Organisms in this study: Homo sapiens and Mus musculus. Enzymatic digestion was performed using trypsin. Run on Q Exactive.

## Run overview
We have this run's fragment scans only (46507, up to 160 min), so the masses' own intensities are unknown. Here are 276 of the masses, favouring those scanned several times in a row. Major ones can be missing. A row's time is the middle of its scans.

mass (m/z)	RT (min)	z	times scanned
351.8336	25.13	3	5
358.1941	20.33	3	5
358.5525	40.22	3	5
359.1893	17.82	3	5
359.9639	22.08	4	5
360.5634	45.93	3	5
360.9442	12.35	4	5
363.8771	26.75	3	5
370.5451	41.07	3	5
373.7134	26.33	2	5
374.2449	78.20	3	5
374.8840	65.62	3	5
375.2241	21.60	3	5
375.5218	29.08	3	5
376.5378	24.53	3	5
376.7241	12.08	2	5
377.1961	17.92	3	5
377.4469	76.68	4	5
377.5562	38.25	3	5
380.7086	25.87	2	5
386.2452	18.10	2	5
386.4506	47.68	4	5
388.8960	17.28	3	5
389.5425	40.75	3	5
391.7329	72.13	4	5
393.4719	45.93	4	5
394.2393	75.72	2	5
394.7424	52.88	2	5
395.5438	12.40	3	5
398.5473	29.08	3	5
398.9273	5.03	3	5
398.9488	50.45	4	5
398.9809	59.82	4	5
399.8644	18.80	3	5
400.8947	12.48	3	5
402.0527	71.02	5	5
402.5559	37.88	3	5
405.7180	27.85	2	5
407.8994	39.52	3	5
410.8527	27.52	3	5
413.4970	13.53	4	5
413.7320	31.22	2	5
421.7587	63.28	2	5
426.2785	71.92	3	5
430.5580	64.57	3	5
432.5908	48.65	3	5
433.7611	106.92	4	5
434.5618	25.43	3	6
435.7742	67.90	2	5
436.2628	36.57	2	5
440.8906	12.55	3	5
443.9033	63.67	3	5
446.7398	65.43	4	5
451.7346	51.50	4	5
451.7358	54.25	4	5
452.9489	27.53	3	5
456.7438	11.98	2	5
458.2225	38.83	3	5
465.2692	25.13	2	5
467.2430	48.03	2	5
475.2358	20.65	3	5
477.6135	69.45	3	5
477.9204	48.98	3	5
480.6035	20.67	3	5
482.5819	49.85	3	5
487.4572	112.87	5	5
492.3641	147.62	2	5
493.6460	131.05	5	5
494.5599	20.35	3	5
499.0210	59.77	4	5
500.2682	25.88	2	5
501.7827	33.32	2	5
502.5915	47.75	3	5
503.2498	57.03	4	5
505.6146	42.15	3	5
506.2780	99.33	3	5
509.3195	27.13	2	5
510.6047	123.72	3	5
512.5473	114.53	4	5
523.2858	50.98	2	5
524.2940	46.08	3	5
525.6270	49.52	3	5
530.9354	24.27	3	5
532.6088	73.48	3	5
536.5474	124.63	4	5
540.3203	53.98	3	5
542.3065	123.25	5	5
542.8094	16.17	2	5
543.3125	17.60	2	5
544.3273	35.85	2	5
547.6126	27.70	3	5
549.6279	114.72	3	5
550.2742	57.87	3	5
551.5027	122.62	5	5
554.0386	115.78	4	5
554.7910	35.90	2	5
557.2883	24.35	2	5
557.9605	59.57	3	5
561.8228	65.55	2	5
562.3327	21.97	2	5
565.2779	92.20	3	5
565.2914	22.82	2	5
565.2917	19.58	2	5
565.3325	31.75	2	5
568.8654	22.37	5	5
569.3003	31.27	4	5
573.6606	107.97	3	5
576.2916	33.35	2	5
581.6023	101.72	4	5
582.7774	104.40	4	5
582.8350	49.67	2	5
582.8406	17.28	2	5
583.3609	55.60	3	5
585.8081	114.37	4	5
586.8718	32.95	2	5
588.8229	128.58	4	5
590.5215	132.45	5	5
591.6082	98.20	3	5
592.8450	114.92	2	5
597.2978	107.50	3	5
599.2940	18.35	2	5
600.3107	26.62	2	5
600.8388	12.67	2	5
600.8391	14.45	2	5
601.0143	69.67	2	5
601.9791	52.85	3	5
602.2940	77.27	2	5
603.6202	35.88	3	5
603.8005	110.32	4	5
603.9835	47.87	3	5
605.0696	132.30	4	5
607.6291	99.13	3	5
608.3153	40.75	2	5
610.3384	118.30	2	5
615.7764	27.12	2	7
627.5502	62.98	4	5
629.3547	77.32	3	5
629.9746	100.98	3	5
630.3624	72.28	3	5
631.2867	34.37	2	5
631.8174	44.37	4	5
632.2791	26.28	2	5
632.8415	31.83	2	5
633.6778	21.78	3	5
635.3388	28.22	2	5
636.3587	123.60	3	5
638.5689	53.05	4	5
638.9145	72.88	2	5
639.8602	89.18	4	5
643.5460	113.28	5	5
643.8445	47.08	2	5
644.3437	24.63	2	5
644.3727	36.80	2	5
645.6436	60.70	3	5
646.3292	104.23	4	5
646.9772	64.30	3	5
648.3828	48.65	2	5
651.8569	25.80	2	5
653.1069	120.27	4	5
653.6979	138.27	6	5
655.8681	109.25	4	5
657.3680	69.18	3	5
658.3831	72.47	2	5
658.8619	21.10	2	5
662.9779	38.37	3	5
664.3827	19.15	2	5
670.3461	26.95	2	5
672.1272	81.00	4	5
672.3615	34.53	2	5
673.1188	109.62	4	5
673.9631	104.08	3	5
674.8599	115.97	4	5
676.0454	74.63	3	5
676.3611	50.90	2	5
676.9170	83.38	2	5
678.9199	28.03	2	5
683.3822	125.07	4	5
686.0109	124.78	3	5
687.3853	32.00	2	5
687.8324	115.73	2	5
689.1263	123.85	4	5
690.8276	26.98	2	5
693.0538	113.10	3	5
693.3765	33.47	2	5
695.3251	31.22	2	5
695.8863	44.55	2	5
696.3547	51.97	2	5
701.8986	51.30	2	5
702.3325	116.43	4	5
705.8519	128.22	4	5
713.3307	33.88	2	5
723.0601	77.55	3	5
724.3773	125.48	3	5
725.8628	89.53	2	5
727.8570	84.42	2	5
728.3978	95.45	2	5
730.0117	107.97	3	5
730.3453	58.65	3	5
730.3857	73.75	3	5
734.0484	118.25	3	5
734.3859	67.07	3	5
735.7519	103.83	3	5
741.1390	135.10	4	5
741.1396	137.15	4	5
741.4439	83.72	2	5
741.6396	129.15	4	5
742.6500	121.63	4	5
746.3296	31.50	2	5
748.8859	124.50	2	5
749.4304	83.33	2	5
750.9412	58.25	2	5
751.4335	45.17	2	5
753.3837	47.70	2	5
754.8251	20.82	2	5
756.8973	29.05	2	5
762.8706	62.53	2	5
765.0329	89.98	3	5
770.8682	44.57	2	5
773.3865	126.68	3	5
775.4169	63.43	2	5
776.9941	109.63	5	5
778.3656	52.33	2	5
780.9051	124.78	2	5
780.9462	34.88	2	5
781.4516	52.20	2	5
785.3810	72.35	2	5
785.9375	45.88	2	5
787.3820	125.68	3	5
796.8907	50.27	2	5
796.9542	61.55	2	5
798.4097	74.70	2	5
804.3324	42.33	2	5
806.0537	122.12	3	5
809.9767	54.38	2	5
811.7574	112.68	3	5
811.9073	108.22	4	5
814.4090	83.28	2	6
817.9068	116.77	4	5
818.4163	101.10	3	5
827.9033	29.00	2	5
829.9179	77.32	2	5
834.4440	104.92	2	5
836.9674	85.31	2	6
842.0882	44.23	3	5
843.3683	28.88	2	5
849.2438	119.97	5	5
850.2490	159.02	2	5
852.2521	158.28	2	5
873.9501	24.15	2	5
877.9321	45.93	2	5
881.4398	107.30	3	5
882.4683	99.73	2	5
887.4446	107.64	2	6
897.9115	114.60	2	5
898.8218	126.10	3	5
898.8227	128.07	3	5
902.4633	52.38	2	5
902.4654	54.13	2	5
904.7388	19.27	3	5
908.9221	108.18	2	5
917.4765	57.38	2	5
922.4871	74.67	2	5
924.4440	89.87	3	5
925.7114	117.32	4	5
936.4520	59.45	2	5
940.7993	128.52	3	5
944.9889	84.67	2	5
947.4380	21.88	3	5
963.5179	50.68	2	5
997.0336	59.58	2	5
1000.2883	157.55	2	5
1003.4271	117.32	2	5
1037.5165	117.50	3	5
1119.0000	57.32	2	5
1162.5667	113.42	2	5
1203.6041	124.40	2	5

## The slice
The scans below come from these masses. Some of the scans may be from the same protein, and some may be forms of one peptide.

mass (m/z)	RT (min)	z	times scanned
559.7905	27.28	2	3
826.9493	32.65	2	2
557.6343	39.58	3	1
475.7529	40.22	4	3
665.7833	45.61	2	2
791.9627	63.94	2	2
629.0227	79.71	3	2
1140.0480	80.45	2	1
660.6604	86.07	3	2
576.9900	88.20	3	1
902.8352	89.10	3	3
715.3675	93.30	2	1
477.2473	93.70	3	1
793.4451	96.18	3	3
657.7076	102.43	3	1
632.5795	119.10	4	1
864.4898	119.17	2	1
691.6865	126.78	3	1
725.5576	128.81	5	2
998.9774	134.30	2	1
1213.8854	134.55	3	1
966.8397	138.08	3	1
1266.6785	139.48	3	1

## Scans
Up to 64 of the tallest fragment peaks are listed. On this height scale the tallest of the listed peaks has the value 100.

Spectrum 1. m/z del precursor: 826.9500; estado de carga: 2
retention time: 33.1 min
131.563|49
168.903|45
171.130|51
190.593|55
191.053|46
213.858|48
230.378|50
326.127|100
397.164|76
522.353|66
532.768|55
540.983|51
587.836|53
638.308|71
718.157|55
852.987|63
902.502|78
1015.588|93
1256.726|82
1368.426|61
Top hit: MGHAGAIIAGGKGGAKEK (possible, 60%); alternatively something unlisted (possible, 40%)
Source protein: Succinate--CoA ligase [ADP/GDP-forming] subunit alpha, mitochondrial (SUCLG1, P53597), if the peptide is right
Explained peaks: 902.50: y10, 1015.59: y11, 1256.73: y14, 326.13: b3, 397.16: b4, 638.31: b7

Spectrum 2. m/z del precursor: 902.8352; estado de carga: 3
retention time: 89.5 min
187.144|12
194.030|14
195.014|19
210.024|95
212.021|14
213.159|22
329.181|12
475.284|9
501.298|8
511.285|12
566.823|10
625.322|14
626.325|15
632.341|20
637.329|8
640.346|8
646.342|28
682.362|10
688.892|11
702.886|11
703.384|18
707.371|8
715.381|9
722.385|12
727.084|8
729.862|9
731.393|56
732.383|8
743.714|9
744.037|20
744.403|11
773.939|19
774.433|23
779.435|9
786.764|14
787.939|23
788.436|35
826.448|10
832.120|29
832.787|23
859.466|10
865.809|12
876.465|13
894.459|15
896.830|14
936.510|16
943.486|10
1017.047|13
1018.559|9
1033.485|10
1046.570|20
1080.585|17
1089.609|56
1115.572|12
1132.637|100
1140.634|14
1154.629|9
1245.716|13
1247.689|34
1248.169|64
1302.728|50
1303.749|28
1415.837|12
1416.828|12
Top hit: LVGGTTPGKGGQTHLGLPVFNTVKEAK (probable, 90%)
Source protein: Succinate--CoA ligase [ADP/GDP-forming] subunit alpha, mitochondrial (SUCLG1, P53597)
Explained peaks: 475.28: y4, 936.51: y8, 1132.64: y10, 566.82: y10++, 1245.72: y11, 1302.73: y12, 1415.84: y13, 1089.61: y21++, 1247.69: y25++, 832.12: y25+++, 213.16: b2, 1154.63: b13, 646.34: b14++, 702.89: b15++, 731.39: b16++, 787.94: b17++, 329.18: y3-H2O, 1018.56: y9-NH3, 1080.59: y21-H2O++, 511.29: b6-H2O, 637.33: b14-H2O++, 722.39: b16-H2O++, 779.44: b17-NH3++, 896.83: precursor-H2O+++, 703.38: b15++ isotope, 788.44: b17++ isotope, 1416.83: y13 isotope

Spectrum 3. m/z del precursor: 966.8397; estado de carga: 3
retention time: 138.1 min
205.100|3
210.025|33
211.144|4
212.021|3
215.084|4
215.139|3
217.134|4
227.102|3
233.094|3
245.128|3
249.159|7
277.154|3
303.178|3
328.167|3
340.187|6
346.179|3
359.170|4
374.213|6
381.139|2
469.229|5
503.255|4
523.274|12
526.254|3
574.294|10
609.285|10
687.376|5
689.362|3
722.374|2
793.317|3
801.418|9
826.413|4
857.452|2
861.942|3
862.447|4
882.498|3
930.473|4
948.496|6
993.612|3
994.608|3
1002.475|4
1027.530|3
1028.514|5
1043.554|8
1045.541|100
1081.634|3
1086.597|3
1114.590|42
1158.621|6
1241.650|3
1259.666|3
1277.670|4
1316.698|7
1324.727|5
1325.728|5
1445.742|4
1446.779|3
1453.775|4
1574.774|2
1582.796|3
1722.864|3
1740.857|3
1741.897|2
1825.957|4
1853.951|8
Top hit: MTLADIERIAPLEEGTLPFNLAEAQR (confident, 99%)
Source protein: Electrogenic aspartate/glutamate antiporter SLC25A13, mitochondrial (SLC25A13, Q9UJS0)
Explained peaks: 303.18: y2, 374.21: y3, 503.26: y4, 574.29: y5, 687.38: y6, 801.42: y7, 948.50: y8, 1045.54: y9, 523.27: y9++, 1158.62: y10, 1259.67: y11, 1316.70: y12, 1445.74: y13, 1574.77: y14, 1241.65: y22++, 233.09: b2, 346.18: b3, 930.47: b8, 1043.55: b9, 1114.59: b10, 1324.73: b12, 1453.78: b13, 1582.80: b14, 1740.86: b16, 1853.95: b17, 1027.53: y9-H2O, 1028.51: y9-NH3, 215.08: b2-H2O, 328.17: b3-H2O, 1722.86: b16-H2O, 861.94: b16-H2O++, 862.45: b16-NH3++, 205.10: a2, 1086.60: a10, 211.14: internal PL, 215.14: internal TL, 217.13: internal PF-CO, 245.13: internal PF, 340.19: internal PLE, 359.17: internal PFN, 469.23: internal PLEE, 526.25: internal PLEEG, 1325.73: b12 isotope

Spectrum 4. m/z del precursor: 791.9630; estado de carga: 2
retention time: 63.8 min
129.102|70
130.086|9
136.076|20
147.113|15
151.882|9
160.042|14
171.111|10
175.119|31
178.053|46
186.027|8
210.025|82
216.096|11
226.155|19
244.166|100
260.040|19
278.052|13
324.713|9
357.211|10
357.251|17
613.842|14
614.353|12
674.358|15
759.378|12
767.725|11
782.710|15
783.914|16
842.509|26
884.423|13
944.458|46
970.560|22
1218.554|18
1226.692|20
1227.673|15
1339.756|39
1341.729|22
Top hit: KIDQKAVDSQILPK (probable, 90%)
Source protein: Large ribosomal subunit protein eL6 (RPL6, Q02878)
Explained peaks: 147.11: y1, 244.17: y2, 357.25: y3, 970.56: y9, 1341.73: y12, 357.21: b3, 613.84: b11++, 1339.76: b12, 129.10: y1-H2O, 130.09: y1-NH3, 226.16: y2-H2O

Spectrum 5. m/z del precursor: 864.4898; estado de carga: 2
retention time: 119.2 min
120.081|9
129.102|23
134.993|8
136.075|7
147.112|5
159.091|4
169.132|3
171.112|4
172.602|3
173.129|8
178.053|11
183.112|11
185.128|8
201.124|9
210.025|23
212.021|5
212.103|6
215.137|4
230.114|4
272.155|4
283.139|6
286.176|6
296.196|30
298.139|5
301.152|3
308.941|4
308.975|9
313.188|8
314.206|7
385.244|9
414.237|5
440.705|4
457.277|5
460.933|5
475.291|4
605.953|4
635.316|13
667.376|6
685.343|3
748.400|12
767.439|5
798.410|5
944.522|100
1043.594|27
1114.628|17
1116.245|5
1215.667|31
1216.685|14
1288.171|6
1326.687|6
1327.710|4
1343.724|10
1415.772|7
Top hit: VTLAQTAVPVLC[+57.0215]GSALK (confident, 99%)
Source protein: Ribosome-releasing factor 2, mitochondrial (GFM2, Q969S9)
Explained peaks: 147.11: y1, 475.29: y5, 635.32: y6, 748.40: y7, 944.52: y9, 1043.59: y10, 1114.63: y11, 1215.67: y12, 1343.72: y13, 201.12: b2, 314.21: b3, 385.24: b4, 129.10: y1-H2O, 457.28: y5-H2O, 1326.69: y13-NH3, 183.11: b2-H2O, 296.20: b3-H2O, 667.38: b7-H2O, 767.44: b8-NH3, 173.13: a2, 171.11: internal AV, 185.13: internal LA, 212.10: internal QT-H2O, 215.14: internal TL, 230.11: internal QT, 283.14: internal AQT-H2O, 286.18: internal TLA, 301.15: internal AQT, 313.19: internal LAQ, 414.24: internal TLAQ

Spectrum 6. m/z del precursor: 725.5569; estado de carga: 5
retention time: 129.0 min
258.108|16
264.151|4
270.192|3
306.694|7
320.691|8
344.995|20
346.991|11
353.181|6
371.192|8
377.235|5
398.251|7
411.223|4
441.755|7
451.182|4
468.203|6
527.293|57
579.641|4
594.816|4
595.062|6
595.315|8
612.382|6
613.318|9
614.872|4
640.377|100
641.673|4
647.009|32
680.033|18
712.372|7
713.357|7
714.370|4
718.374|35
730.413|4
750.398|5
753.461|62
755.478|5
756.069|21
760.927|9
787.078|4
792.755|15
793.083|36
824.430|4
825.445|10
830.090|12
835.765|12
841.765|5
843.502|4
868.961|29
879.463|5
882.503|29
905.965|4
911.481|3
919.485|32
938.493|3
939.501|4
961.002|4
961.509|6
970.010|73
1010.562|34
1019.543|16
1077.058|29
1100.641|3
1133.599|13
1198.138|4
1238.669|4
Top hit: unassigned

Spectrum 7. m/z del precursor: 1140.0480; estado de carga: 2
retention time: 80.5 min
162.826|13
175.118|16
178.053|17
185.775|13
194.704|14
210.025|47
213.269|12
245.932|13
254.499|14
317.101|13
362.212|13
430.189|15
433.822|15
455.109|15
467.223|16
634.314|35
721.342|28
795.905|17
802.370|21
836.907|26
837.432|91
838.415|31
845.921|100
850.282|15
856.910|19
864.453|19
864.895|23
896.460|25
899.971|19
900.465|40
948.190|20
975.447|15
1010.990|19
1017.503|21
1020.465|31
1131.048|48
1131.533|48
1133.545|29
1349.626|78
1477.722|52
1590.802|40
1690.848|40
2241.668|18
Top hit: MQNDSILKSELGNQSPSTSSR (probable, 90%)
Source protein: Torsin-1A-interacting protein 1 (TOR1AIP1, Q5JTV8)
Explained peaks: 175.12: y1, 634.31: y6, 721.34: y7, 1020.47: y10, 1133.55: y11, 1349.63: y13, 1477.72: y14, 1590.80: y15, 795.91: y15++, 802.37: b7, 1017.50: b9, 1131.05: precursor-H2O++, 1131.53: precursor-NH3++, 430.19: internal NDSI

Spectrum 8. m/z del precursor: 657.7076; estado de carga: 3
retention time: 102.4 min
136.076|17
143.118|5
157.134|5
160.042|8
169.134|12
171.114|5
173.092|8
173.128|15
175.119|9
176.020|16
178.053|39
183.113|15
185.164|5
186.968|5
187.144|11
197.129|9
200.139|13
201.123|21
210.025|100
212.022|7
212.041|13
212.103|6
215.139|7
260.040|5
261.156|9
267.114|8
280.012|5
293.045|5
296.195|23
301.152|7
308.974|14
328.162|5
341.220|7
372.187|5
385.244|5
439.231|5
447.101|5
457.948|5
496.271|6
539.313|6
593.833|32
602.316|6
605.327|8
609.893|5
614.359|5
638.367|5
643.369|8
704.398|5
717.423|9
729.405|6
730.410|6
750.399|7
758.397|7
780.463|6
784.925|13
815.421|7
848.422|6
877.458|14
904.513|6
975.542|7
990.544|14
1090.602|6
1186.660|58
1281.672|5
Top hit: VTLAQTAVPVLC[+57.0215]GSALKNK isolated at M+1 (confident, 98%)
Source protein: Ribosome-releasing factor 2, mitochondrial (GFM2, Q969S9)
Explained peaks: 261.16: y2, 717.42: y7, 877.46: y8, 439.23: y8++, 990.54: y9, 1186.66: y11, 593.83: y11++, 643.37: y12++, 729.41: y14++, 201.12: b2, 385.24: b4, 784.93: y15-NH3++, 183.11: b2-H2O, 296.20: b3-H2O, 496.27: b5-NH3, 173.13: a2, 301.15: internal AQT, 372.19: internal AQTA

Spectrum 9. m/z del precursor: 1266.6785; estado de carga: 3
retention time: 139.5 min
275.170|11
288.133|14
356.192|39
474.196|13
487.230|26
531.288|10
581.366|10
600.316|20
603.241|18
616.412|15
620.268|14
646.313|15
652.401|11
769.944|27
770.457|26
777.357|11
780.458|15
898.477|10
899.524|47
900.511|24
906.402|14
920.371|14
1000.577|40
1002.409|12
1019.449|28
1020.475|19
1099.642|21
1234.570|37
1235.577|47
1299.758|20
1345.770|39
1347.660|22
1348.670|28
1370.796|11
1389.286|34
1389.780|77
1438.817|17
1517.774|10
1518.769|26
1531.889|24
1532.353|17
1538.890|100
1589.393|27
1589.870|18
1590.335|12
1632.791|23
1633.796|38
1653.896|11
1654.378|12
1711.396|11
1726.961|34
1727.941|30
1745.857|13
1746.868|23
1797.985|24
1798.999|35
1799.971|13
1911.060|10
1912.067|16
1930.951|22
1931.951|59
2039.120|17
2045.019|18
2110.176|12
Top hit: ASFANEDGQVSPGSLLLAGAIAGMPAASLVTPADVIKTR isolated at M+2 (probable, 90%)
Source protein: Electrogenic aspartate/glutamate antiporter SLC25A13, mitochondrial (SLC25A13, Q9UJS0)
Explained peaks: 616.41: y5, 899.52: y8, 1000.58: y9, 1099.64: y10, 1299.76: y12, 1370.80: y13, 1538.89: y15, 769.94: y15++, 1726.96: y17, 1797.99: y18, 1911.06: y19, 2039.12: y21, 2110.18: y22, 1345.77: y28++, 1389.29: y29++, 1438.82: y30++, 620.27: b6, 920.37: b9, 1019.45: b10, 288.13: b3-H2O, 474.20: b5-NH3, 603.24: b6-NH3, 1002.41: b10-NH3, 581.37: internal PGSLLL, 1389.78: y29++ isotope, 1799.00: y18 isotope, 1912.07: y19 isotope

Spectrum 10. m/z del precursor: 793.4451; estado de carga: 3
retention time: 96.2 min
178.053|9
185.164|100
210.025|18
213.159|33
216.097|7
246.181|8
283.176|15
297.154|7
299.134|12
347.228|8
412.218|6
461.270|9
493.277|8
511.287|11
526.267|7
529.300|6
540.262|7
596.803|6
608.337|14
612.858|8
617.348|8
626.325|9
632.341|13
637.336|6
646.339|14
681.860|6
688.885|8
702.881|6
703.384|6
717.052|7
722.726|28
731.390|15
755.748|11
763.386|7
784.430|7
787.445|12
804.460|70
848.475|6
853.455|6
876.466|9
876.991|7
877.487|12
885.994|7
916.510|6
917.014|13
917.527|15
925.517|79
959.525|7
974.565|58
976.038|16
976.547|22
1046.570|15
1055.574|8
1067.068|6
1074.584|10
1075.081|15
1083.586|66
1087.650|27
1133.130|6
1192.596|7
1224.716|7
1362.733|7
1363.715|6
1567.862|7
Relative to scan 2, this peptide measures about 328.17 Da lighter. The peaks in common include scan 2's b2, b14++, b15++ and b16++. Moved by the same mass, divided by the ion's charge: that scan's y8 to 608.34 (y5 here), y10 to 804.46 (y7 here), y12 to 974.57 (y9 here), y13 to 1087.65 (y10 here), y25++ to 1083.59 (y22++ here).
Top hit: LVGGTTPGKGGQTHLGLPVFNTVK (confident, 99%)
Source protein: Succinate--CoA ligase [ADP/GDP-forming] subunit alpha, mitochondrial (SUCLG1, P53597)
Explained peaks: 246.18: y2, 347.23: y3, 461.27: y4, 608.34: y5, 804.46: y7, 974.57: y9, 1087.65: y10, 1224.72: y11, 612.86: y11++, 1567.86: y15, 784.43: y15++, 848.48: y16++, 876.99: y17++, 976.04: y19++, 1083.59: y22++, 722.73: y22+++, 1133.13: y23++, 755.75: y23+++, 213.16: b2, 529.30: b6, 925.52: b11, 646.34: b14++, 702.88: b15++, 731.39: b16++, 885.99: b19++, 959.53: b20++, 1067.07: b22++, 916.51: y18-H2O++, 1046.57: y21-NH3++, 1074.58: y22-H2O++, 1075.08: y22-NH3++, 511.29: b6-H2O, 637.34: b14-H2O++, 877.49: b19-NH3++, 185.16: a2, 787.45: precursor-H2O+++, 216.10: internal NT, 283.18: internal PGK, 703.38: b15++ isotope, 976.55: y19++ isotope

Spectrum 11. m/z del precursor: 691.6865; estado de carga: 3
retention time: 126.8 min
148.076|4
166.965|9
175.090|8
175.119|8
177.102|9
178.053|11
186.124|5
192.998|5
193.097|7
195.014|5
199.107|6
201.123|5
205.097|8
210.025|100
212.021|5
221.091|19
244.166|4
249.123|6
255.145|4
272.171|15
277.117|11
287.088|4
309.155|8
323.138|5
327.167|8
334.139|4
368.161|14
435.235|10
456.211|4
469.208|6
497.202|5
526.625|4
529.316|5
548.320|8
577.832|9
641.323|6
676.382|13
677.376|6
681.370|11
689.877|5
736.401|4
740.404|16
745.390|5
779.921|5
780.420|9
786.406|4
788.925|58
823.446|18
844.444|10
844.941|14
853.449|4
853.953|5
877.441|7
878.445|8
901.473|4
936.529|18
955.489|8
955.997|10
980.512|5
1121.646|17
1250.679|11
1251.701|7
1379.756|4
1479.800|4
Top hit: YGFEPTQEGKLFQLYPR (confident, 99%)
Source protein: Large ribosomal subunit protein mL41 (MRPL41, Q8IXM3)
Explained peaks: 175.12: y1, 272.17: y2, 435.24: y3, 548.32: y4, 676.38: y5, 823.45: y6, 936.53: y7, 1121.65: y9, 1250.68: y10, 689.88: y11++, 1479.80: y12, 740.40: y12++, 788.93: y13++, 853.45: y14++, 955.49: y16++, 221.09: b2, 368.16: b3, 497.20: b4, 255.15: y2-NH3, 681.37: y11-NH3++, 779.92: y13-H2O++, 780.42: y13-NH3++, 844.44: y14-H2O++, 844.94: y14-NH3++, 193.10: a2, 469.21: a4, 177.10: internal GF-CO, 186.12: internal GK, 199.11: internal PT, 205.10: internal GF, 249.12: internal FE-CO, 277.12: internal FE, 309.16: internal PTQ-H2O, 327.17: internal PTQ, 334.14: internal GFE, 456.21: internal EPTQ, 641.32: internal PTQEGK, 853.95: y14++ isotope, 956.00: y16++ isotope

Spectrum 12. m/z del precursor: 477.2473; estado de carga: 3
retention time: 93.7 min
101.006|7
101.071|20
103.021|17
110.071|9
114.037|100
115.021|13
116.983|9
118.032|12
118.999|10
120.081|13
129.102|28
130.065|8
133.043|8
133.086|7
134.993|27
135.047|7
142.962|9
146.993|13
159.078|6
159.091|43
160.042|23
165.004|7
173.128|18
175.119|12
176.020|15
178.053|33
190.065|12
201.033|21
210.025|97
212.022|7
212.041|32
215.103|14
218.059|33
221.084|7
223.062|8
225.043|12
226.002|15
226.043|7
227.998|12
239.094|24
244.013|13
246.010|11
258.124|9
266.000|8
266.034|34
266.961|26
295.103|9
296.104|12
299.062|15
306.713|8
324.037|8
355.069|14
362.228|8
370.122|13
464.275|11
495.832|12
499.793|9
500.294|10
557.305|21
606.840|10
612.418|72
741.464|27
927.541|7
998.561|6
Top hit: GC[+57.0215]VDAWEPKVLR (confident, 99%)
Source protein: rRNA methyltransferase 3, mitochondrial (MRM3, Q9HC36)
Explained peaks: 175.12: y1, 612.42: y5, 306.71: y5++, 741.46: y6, 927.54: y7, 464.28: y7++, 499.79: y8++, 557.31: y9++, 606.84: y10++, 218.06: b2, 362.23: y6-H2O++, 190.07: a2, 133.04: imm. C(cam), 159.09: imm. W, 500.29: y8++ isotope

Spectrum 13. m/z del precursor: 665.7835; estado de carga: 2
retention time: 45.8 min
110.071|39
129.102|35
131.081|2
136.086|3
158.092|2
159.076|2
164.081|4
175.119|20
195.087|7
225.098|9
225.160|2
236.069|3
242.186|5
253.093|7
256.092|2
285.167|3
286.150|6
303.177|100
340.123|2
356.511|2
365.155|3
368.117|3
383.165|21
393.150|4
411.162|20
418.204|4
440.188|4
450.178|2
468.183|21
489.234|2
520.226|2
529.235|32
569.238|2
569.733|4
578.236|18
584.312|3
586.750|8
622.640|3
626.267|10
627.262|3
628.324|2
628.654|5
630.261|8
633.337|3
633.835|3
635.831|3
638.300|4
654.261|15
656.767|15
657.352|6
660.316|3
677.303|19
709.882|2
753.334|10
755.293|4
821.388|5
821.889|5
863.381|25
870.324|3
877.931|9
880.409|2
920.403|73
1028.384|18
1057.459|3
Top hit: ASDHGWVC[+57.0215]DQR (confident, 99%)
Source protein: rRNA methyltransferase 3, mitochondrial (MRM3, Q9HC36)
Explained peaks: 175.12: y1, 303.18: y2, 418.20: y3, 578.24: y4, 677.30: y5, 863.38: y6, 920.40: y7, 1057.46: y8, 529.24: y8++, 586.75: y9++, 630.26: y10++, 159.08: b2, 411.16: b4, 468.18: b5, 654.26: b6, 753.33: b7, 1028.38: b9, 158.09: y1-NH3, 285.17: y2-H2O, 286.15: y2-NH3, 520.23: y8-H2O++, 256.09: b3-H2O, 393.15: b4-H2O, 131.08: a2, 383.17: a4, 440.19: a5, 626.27: a6, 195.09: internal HG, 225.10: internal DH-CO, 253.09: internal DH, 340.12: internal SDH, 110.07: imm. H

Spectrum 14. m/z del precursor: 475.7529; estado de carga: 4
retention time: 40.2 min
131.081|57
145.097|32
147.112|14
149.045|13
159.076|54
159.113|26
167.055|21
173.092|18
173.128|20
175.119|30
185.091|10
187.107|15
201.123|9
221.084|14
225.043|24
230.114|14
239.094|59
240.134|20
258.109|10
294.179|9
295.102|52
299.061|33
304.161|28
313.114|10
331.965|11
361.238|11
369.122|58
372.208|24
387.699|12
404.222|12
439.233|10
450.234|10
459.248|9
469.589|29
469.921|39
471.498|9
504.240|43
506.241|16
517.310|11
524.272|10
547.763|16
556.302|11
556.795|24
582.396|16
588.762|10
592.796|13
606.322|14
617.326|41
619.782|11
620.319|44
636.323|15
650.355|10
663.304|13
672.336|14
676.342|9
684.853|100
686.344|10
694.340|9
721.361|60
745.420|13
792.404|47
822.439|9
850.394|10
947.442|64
Top hit: RKEEEVQQQKLAEER (confident, 99%)
Source protein: FAS-associated factor 2 (FAF2, Q96CS3)
Explained peaks: 175.12: y1, 304.16: y2, 504.24: y4, 617.33: y5, 745.42: y6, 672.34: b5, 450.23: b7++, 556.30: y9-H2O++, 606.32: y10-NH3++, 471.50: precursor-NH3++++

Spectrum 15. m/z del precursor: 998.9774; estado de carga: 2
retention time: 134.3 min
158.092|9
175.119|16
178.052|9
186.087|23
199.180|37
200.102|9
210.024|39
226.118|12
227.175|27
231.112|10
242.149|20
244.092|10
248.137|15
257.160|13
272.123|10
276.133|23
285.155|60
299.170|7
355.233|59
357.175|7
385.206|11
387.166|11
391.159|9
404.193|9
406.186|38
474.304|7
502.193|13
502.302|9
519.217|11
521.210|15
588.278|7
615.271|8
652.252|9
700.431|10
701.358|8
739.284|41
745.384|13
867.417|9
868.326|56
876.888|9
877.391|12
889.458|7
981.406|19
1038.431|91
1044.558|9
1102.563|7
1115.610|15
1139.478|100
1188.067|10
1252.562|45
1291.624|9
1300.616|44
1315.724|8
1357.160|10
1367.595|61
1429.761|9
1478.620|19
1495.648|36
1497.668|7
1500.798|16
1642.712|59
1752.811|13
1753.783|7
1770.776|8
Top hit: LLQFQDLTGIESMDQCR (confident, 99%)
Source protein: FAS-associated factor 2 (FAF2, Q96CS3)
Explained peaks: 175.12: y1, 406.19: y3, 521.21: y4, 652.25: y5, 739.28: y6, 868.33: y7, 981.41: y8, 1038.43: y9, 1139.48: y10, 1252.56: y11, 1367.60: y12, 1495.65: y13, 1642.71: y14, 1770.78: y15, 227.18: b2, 355.23: b3, 502.30: b4, 745.38: b6, 158.09: y1-NH3, 1478.62: y13-NH3, 876.89: y15-H2O++, 199.18: a2, 474.30: a4, 242.15: internal LQ, 244.09: internal QD, 248.14: internal QF-CO, 276.13: internal QF, 357.18: internal QDL, 391.16: internal FQD, 404.19: internal QFQ, 519.22: internal QFQD, 877.39: y15-H2O++ isotope

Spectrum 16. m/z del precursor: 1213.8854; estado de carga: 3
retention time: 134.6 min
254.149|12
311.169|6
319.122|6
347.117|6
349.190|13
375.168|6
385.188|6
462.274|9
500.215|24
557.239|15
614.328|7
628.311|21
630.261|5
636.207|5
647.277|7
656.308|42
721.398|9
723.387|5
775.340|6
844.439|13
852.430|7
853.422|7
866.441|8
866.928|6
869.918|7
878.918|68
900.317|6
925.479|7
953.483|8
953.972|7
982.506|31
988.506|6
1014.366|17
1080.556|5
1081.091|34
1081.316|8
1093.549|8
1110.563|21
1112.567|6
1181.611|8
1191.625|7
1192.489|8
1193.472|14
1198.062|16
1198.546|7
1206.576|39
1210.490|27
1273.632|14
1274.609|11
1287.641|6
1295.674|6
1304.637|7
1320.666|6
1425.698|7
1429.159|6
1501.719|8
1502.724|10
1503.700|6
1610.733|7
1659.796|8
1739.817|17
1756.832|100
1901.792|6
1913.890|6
Top hit: C[+57.0215]WSSDTYNPVPGVM[+15.9949]DGVPSANNYQGGFGTTLMAK isolated at M+2 (probable, 85%); alternatively something unlisted (unlikely, 15%)
Source protein: 3-hydroxyisobutyrate dehydrogenase, mitochondrial (HIBADH, P31937)
Explained peaks: 349.19: y3, 462.27: y4, 721.40: y7, 925.48: y9, 982.51: y10, 1110.56: y11, 1273.63: y12, 1501.72: y14, 1659.80: y16, 1756.83: y17, 878.92: y17++, 347.12: b2, 636.21: b5, 900.32: b7, 1014.37: b8, 1210.49: b10, 1093.55: y11-NH3, 628.31: y12-H2O++, 1739.82: y17-NH3, 869.92: y17-H2O++, 1192.49: b10-H2O, 1193.47: b10-NH3, 319.12: a2, 254.15: internal VPG, 311.17: internal NPV, 375.17: internal YNP, 647.28: internal PSANNY, 1502.72: y14 isotope

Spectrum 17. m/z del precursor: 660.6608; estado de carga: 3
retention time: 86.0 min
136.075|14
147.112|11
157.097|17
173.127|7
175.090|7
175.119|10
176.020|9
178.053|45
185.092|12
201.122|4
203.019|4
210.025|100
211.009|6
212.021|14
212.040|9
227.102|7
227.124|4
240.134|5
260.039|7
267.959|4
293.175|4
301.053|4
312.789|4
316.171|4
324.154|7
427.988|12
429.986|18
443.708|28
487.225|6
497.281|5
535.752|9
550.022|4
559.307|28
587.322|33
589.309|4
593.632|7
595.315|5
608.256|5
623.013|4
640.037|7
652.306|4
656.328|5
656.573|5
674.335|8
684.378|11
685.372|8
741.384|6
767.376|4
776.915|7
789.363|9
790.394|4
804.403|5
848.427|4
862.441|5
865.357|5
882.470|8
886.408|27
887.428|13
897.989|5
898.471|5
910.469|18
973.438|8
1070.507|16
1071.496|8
Top hit: KLECLPPEPSPDDPESVK (confident, 99%)
Source protein: FAS-associated factor 2 (FAF2, Q96CS3)
Explained peaks: 147.11: y1, 559.31: y5, 674.34: y6, 789.36: y7, 886.41: y8, 443.71: y8++, 973.44: y9, 487.23: y9++, 1070.51: y10, 535.75: y10++, 587.32: b5, 684.38: b6, 910.47: b8, 656.33: y6-H2O, 882.47: a8, 324.15: internal PPE

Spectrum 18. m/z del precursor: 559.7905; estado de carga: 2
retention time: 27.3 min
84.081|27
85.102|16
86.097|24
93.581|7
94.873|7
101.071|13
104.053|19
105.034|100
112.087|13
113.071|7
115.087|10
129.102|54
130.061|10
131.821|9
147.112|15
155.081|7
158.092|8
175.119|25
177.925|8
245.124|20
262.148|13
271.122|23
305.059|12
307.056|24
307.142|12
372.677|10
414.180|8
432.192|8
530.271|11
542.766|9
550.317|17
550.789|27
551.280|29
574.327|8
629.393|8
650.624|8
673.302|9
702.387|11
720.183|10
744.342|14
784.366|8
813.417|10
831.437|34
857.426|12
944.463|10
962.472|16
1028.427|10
Top hit: MREQQALSR (confident, 99%)
Source protein: Procollagen galactosyltransferase 1 (COLGALT1, Q8NBJ5)
Explained peaks: 175.12: y1, 262.15: y2, 574.33: y5, 702.39: y6, 831.44: y7, 673.30: b5, 744.34: b6, 372.68: b6++, 857.43: b7, 944.46: b8, 158.09: y1-NH3, 245.12: y2-NH3, 813.42: y7-H2O, 271.12: b2-NH3, 550.79: precursor-H2O++, 551.28: precursor-NH3++, 86.10: imm. L/I, 101.07: imm. Q, 104.05: imm. M, 112.09: imm. R-NH3

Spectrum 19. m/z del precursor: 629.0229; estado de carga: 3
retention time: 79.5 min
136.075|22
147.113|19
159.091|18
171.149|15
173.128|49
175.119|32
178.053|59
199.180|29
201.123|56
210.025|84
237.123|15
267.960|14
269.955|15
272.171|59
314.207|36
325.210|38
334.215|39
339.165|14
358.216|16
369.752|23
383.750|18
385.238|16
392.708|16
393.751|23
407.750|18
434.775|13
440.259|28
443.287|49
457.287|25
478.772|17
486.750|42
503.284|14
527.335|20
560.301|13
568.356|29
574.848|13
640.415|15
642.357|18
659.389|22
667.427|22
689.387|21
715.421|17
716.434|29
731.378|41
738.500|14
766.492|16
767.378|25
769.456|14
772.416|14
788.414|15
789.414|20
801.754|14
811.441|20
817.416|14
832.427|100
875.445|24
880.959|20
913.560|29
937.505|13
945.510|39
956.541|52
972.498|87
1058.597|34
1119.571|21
Top hit: RSPVKVVFPSGEVVEQK (confident, 99%)
Source protein: rRNA methyltransferase 3, mitochondrial (MRM3, Q9HC36)
Explained peaks: 147.11: y1, 503.28: y4, 788.41: y7, 875.45: y8, 972.50: y9, 486.75: y9++, 1119.57: y10, 440.26: b4, 568.36: b5, 667.43: b6, 334.22: b6++, 766.49: b7, 383.75: b7++, 913.56: b8, 457.29: b8++, 642.36: b12++, 325.21: b6-H2O++, 738.50: a7

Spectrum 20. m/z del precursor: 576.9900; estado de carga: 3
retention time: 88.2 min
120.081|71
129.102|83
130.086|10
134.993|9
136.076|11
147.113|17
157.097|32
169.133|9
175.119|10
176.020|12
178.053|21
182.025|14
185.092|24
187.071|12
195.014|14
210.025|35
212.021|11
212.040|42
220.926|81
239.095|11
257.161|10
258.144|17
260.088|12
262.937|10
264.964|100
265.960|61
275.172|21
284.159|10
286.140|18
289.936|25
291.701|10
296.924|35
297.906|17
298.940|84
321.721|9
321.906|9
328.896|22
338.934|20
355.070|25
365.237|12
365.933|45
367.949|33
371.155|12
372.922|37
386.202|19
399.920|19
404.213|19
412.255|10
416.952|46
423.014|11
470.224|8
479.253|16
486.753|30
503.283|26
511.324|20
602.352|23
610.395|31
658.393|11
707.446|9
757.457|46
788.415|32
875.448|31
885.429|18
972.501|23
Compared with scan 19, the neutral mass is about 156.10 Da lighter. The peaks in common include scan 19's y1, y4, y7, y8, y9 and y9++. Moved by the same mass: scan 19's b4 to 284.16 (b3 here), b5 to 412.26 (b4 here), b6 to 511.32 (b5 here), b7 to 610.40 (b6 here), b8 to 757.46 (b7 here).
Top hit: SPVKVVFPSGEVVEQK (confident, 99%)
Source protein: rRNA methyltransferase 3, mitochondrial (MRM3, Q9HC36)
Explained peaks: 147.11: y1, 275.17: y2, 404.21: y3, 503.28: y4, 602.35: y5, 788.42: y7, 875.45: y8, 972.50: y9, 486.75: y9++, 185.09: b2, 284.16: b3, 412.26: b4, 511.32: b5, 610.40: b6, 757.46: b7, 129.10: y1-H2O, 130.09: y1-NH3, 257.16: y2-H2O, 258.14: y2-NH3, 386.20: y3-H2O, 157.10: a2, 286.14: internal GEV, 371.16: internal PSGE, 470.22: internal PSGEV, 120.08: imm. F

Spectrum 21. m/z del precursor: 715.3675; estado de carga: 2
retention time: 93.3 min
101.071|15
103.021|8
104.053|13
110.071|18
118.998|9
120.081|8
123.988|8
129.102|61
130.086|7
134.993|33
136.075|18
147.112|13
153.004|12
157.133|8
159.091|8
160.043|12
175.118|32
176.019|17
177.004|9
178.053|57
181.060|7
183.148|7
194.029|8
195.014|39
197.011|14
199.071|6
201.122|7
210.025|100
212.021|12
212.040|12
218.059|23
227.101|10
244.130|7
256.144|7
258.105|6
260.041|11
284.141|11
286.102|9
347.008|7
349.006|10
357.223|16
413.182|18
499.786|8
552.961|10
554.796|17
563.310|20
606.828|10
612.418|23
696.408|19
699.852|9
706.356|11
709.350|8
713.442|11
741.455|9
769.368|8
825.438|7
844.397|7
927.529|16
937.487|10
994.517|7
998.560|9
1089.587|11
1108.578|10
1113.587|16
Same neutral mass as scan 12, in a different charge state and at about the same time. Shared peaks include that scan's b2, y1, y5, y6, y7, y8++ and y10++.
Top hit: GC[+57.0215]VDAWEPKVLR (confident, 99%)
Source protein: rRNA methyltransferase 3, mitochondrial (MRM3, Q9HC36)
Explained peaks: 175.12: y1, 612.42: y5, 741.46: y6, 927.53: y7, 998.56: y8, 499.79: y8++, 1113.59: y9, 606.83: y10++, 218.06: b2, 706.36: precursor-H2O++, 159.09: imm. W

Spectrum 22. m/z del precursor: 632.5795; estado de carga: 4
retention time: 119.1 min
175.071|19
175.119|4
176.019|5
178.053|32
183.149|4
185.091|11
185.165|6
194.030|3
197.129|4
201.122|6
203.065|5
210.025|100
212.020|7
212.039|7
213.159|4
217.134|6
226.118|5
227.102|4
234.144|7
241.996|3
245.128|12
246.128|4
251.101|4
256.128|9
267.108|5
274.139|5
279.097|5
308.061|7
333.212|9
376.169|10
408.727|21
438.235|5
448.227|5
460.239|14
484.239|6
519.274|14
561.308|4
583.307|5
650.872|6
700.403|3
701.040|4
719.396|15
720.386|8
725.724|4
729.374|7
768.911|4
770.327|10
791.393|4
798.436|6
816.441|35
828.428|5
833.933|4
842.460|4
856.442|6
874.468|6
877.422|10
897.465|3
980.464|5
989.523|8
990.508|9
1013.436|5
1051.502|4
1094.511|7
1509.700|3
Top hit: no peptide assigned

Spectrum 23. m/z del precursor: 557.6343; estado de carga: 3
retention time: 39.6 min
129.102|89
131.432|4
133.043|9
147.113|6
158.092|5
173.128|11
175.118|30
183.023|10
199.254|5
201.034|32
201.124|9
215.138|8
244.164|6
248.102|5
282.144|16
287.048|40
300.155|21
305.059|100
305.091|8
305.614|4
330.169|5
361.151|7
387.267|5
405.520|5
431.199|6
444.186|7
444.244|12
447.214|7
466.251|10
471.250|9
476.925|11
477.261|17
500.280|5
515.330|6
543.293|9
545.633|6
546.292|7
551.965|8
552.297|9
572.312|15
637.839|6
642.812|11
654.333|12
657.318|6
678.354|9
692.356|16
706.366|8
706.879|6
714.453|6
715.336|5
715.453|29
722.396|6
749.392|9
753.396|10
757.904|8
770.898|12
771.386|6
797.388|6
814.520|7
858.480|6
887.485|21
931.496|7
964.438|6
Top hit: LEREERNQTQVLR (confident, 98%)
Source protein: FAS-associated factor 2 (FAF2, Q96CS3)
Explained peaks: 175.12: y1, 387.27: y3, 515.33: y4, 858.48: y7, 572.31: y9++, 476.93: y11+++, 657.32: b5, 642.81: b10++, 692.36: b11++, 158.09: y1-NH3, 706.37: y11-NH3++, 770.90: y12-NH3++, 215.14: a2, 551.97: precursor-NH3+++, 477.26: y11+++ isotope, 552.30: precursor-NH3+++ isotope

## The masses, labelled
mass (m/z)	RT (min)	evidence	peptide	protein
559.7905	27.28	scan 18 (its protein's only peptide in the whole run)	MREQQALSR	COLGALT1 (rests on one peptide)
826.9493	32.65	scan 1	MGHAGAIIAGGKGGAKEK (uncertain)	SUCLG1, if the peptide is right
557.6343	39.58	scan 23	LEREERNQTQVLR	FAF2
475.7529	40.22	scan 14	RKEEEVQQQKLAEER	FAF2
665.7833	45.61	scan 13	ASDHGWVC[+57.0215]DQR	MRM3
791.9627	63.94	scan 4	KIDQKAVDSQILPK	RPL6
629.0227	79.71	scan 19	RSPVKVVFPSGEVVEQK	MRM3
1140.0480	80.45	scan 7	MQNDSILKSELGNQSPSTSSR	TOR1AIP1
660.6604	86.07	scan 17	KLECLPPEPSPDDPESVK	FAF2
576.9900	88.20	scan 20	SPVKVVFPSGEVVEQK	MRM3
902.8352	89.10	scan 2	LVGGTTPGKGGQTHLGLPVFNTVKEAK	SUCLG1
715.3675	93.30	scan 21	GC[+57.0215]VDAWEPKVLR	MRM3
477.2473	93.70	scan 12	GC[+57.0215]VDAWEPKVLR	MRM3
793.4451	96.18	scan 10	LVGGTTPGKGGQTHLGLPVFNTVK	SUCLG1
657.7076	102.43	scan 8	VTLAQTAVPVLC[+57.0215]GSALKNK isolated at M+1	GFM2
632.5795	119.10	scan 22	unlabelled	-
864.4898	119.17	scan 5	VTLAQTAVPVLC[+57.0215]GSALK	GFM2
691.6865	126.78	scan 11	YGFEPTQEGKLFQLYPR	MRPL41
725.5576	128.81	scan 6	unlabelled	-
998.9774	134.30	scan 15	LLQFQDLTGIESMDQCR	FAF2
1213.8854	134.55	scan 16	C[+57.0215]WSSDTYNPVPGVM[+15.9949]DGVPSANNYQGGFGTTLMAK isolated at M+2	HIBADH
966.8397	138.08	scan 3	MTLADIERIAPLEEGTLPFNLAEAQR	SLC25A13
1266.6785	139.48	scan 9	ASFANEDGQVSPGSLLLAGAIAGMPAASLVTPADVIKTR isolated at M+2	SLC25A13

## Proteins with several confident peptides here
- Scans 2 and 10: 2 peptides of Succinate--CoA ligase [ADP/GDP-forming] subunit alpha, mitochondrial (SUCLG1, P53597). These scans cover residues 82-108 of its 346 residues. Scan 1 may belong here too.
- Scans 3 and 9: 2 peptides of Electrogenic aspartate/glutamate antiporter SLC25A13, mitochondrial (SLC25A13, Q9UJS0). These scans cover residues 285-310 and 509-547 of its 675 residues.
- Scans 5 and 8: 2 peptides of Ribosome-releasing factor 2, mitochondrial (GFM2, Q969S9). These scans cover residues 318-336 of its 779 residues.
- Scans 12, 13, 19, 20 and 21: 4 peptides of rRNA methyltransferase 3, mitochondrial (MRM3, Q9HC36). These scans cover residues 35-51, 243-254 and 302-312 of its 420 residues.
- Scans 14, 15, 17 and 23: 4 peptides of FAS-associated factor 2 (FAF2, Q96CS3). These scans cover residues 17-33, 278-290, 320-334 and 346-363 of its 445 residues.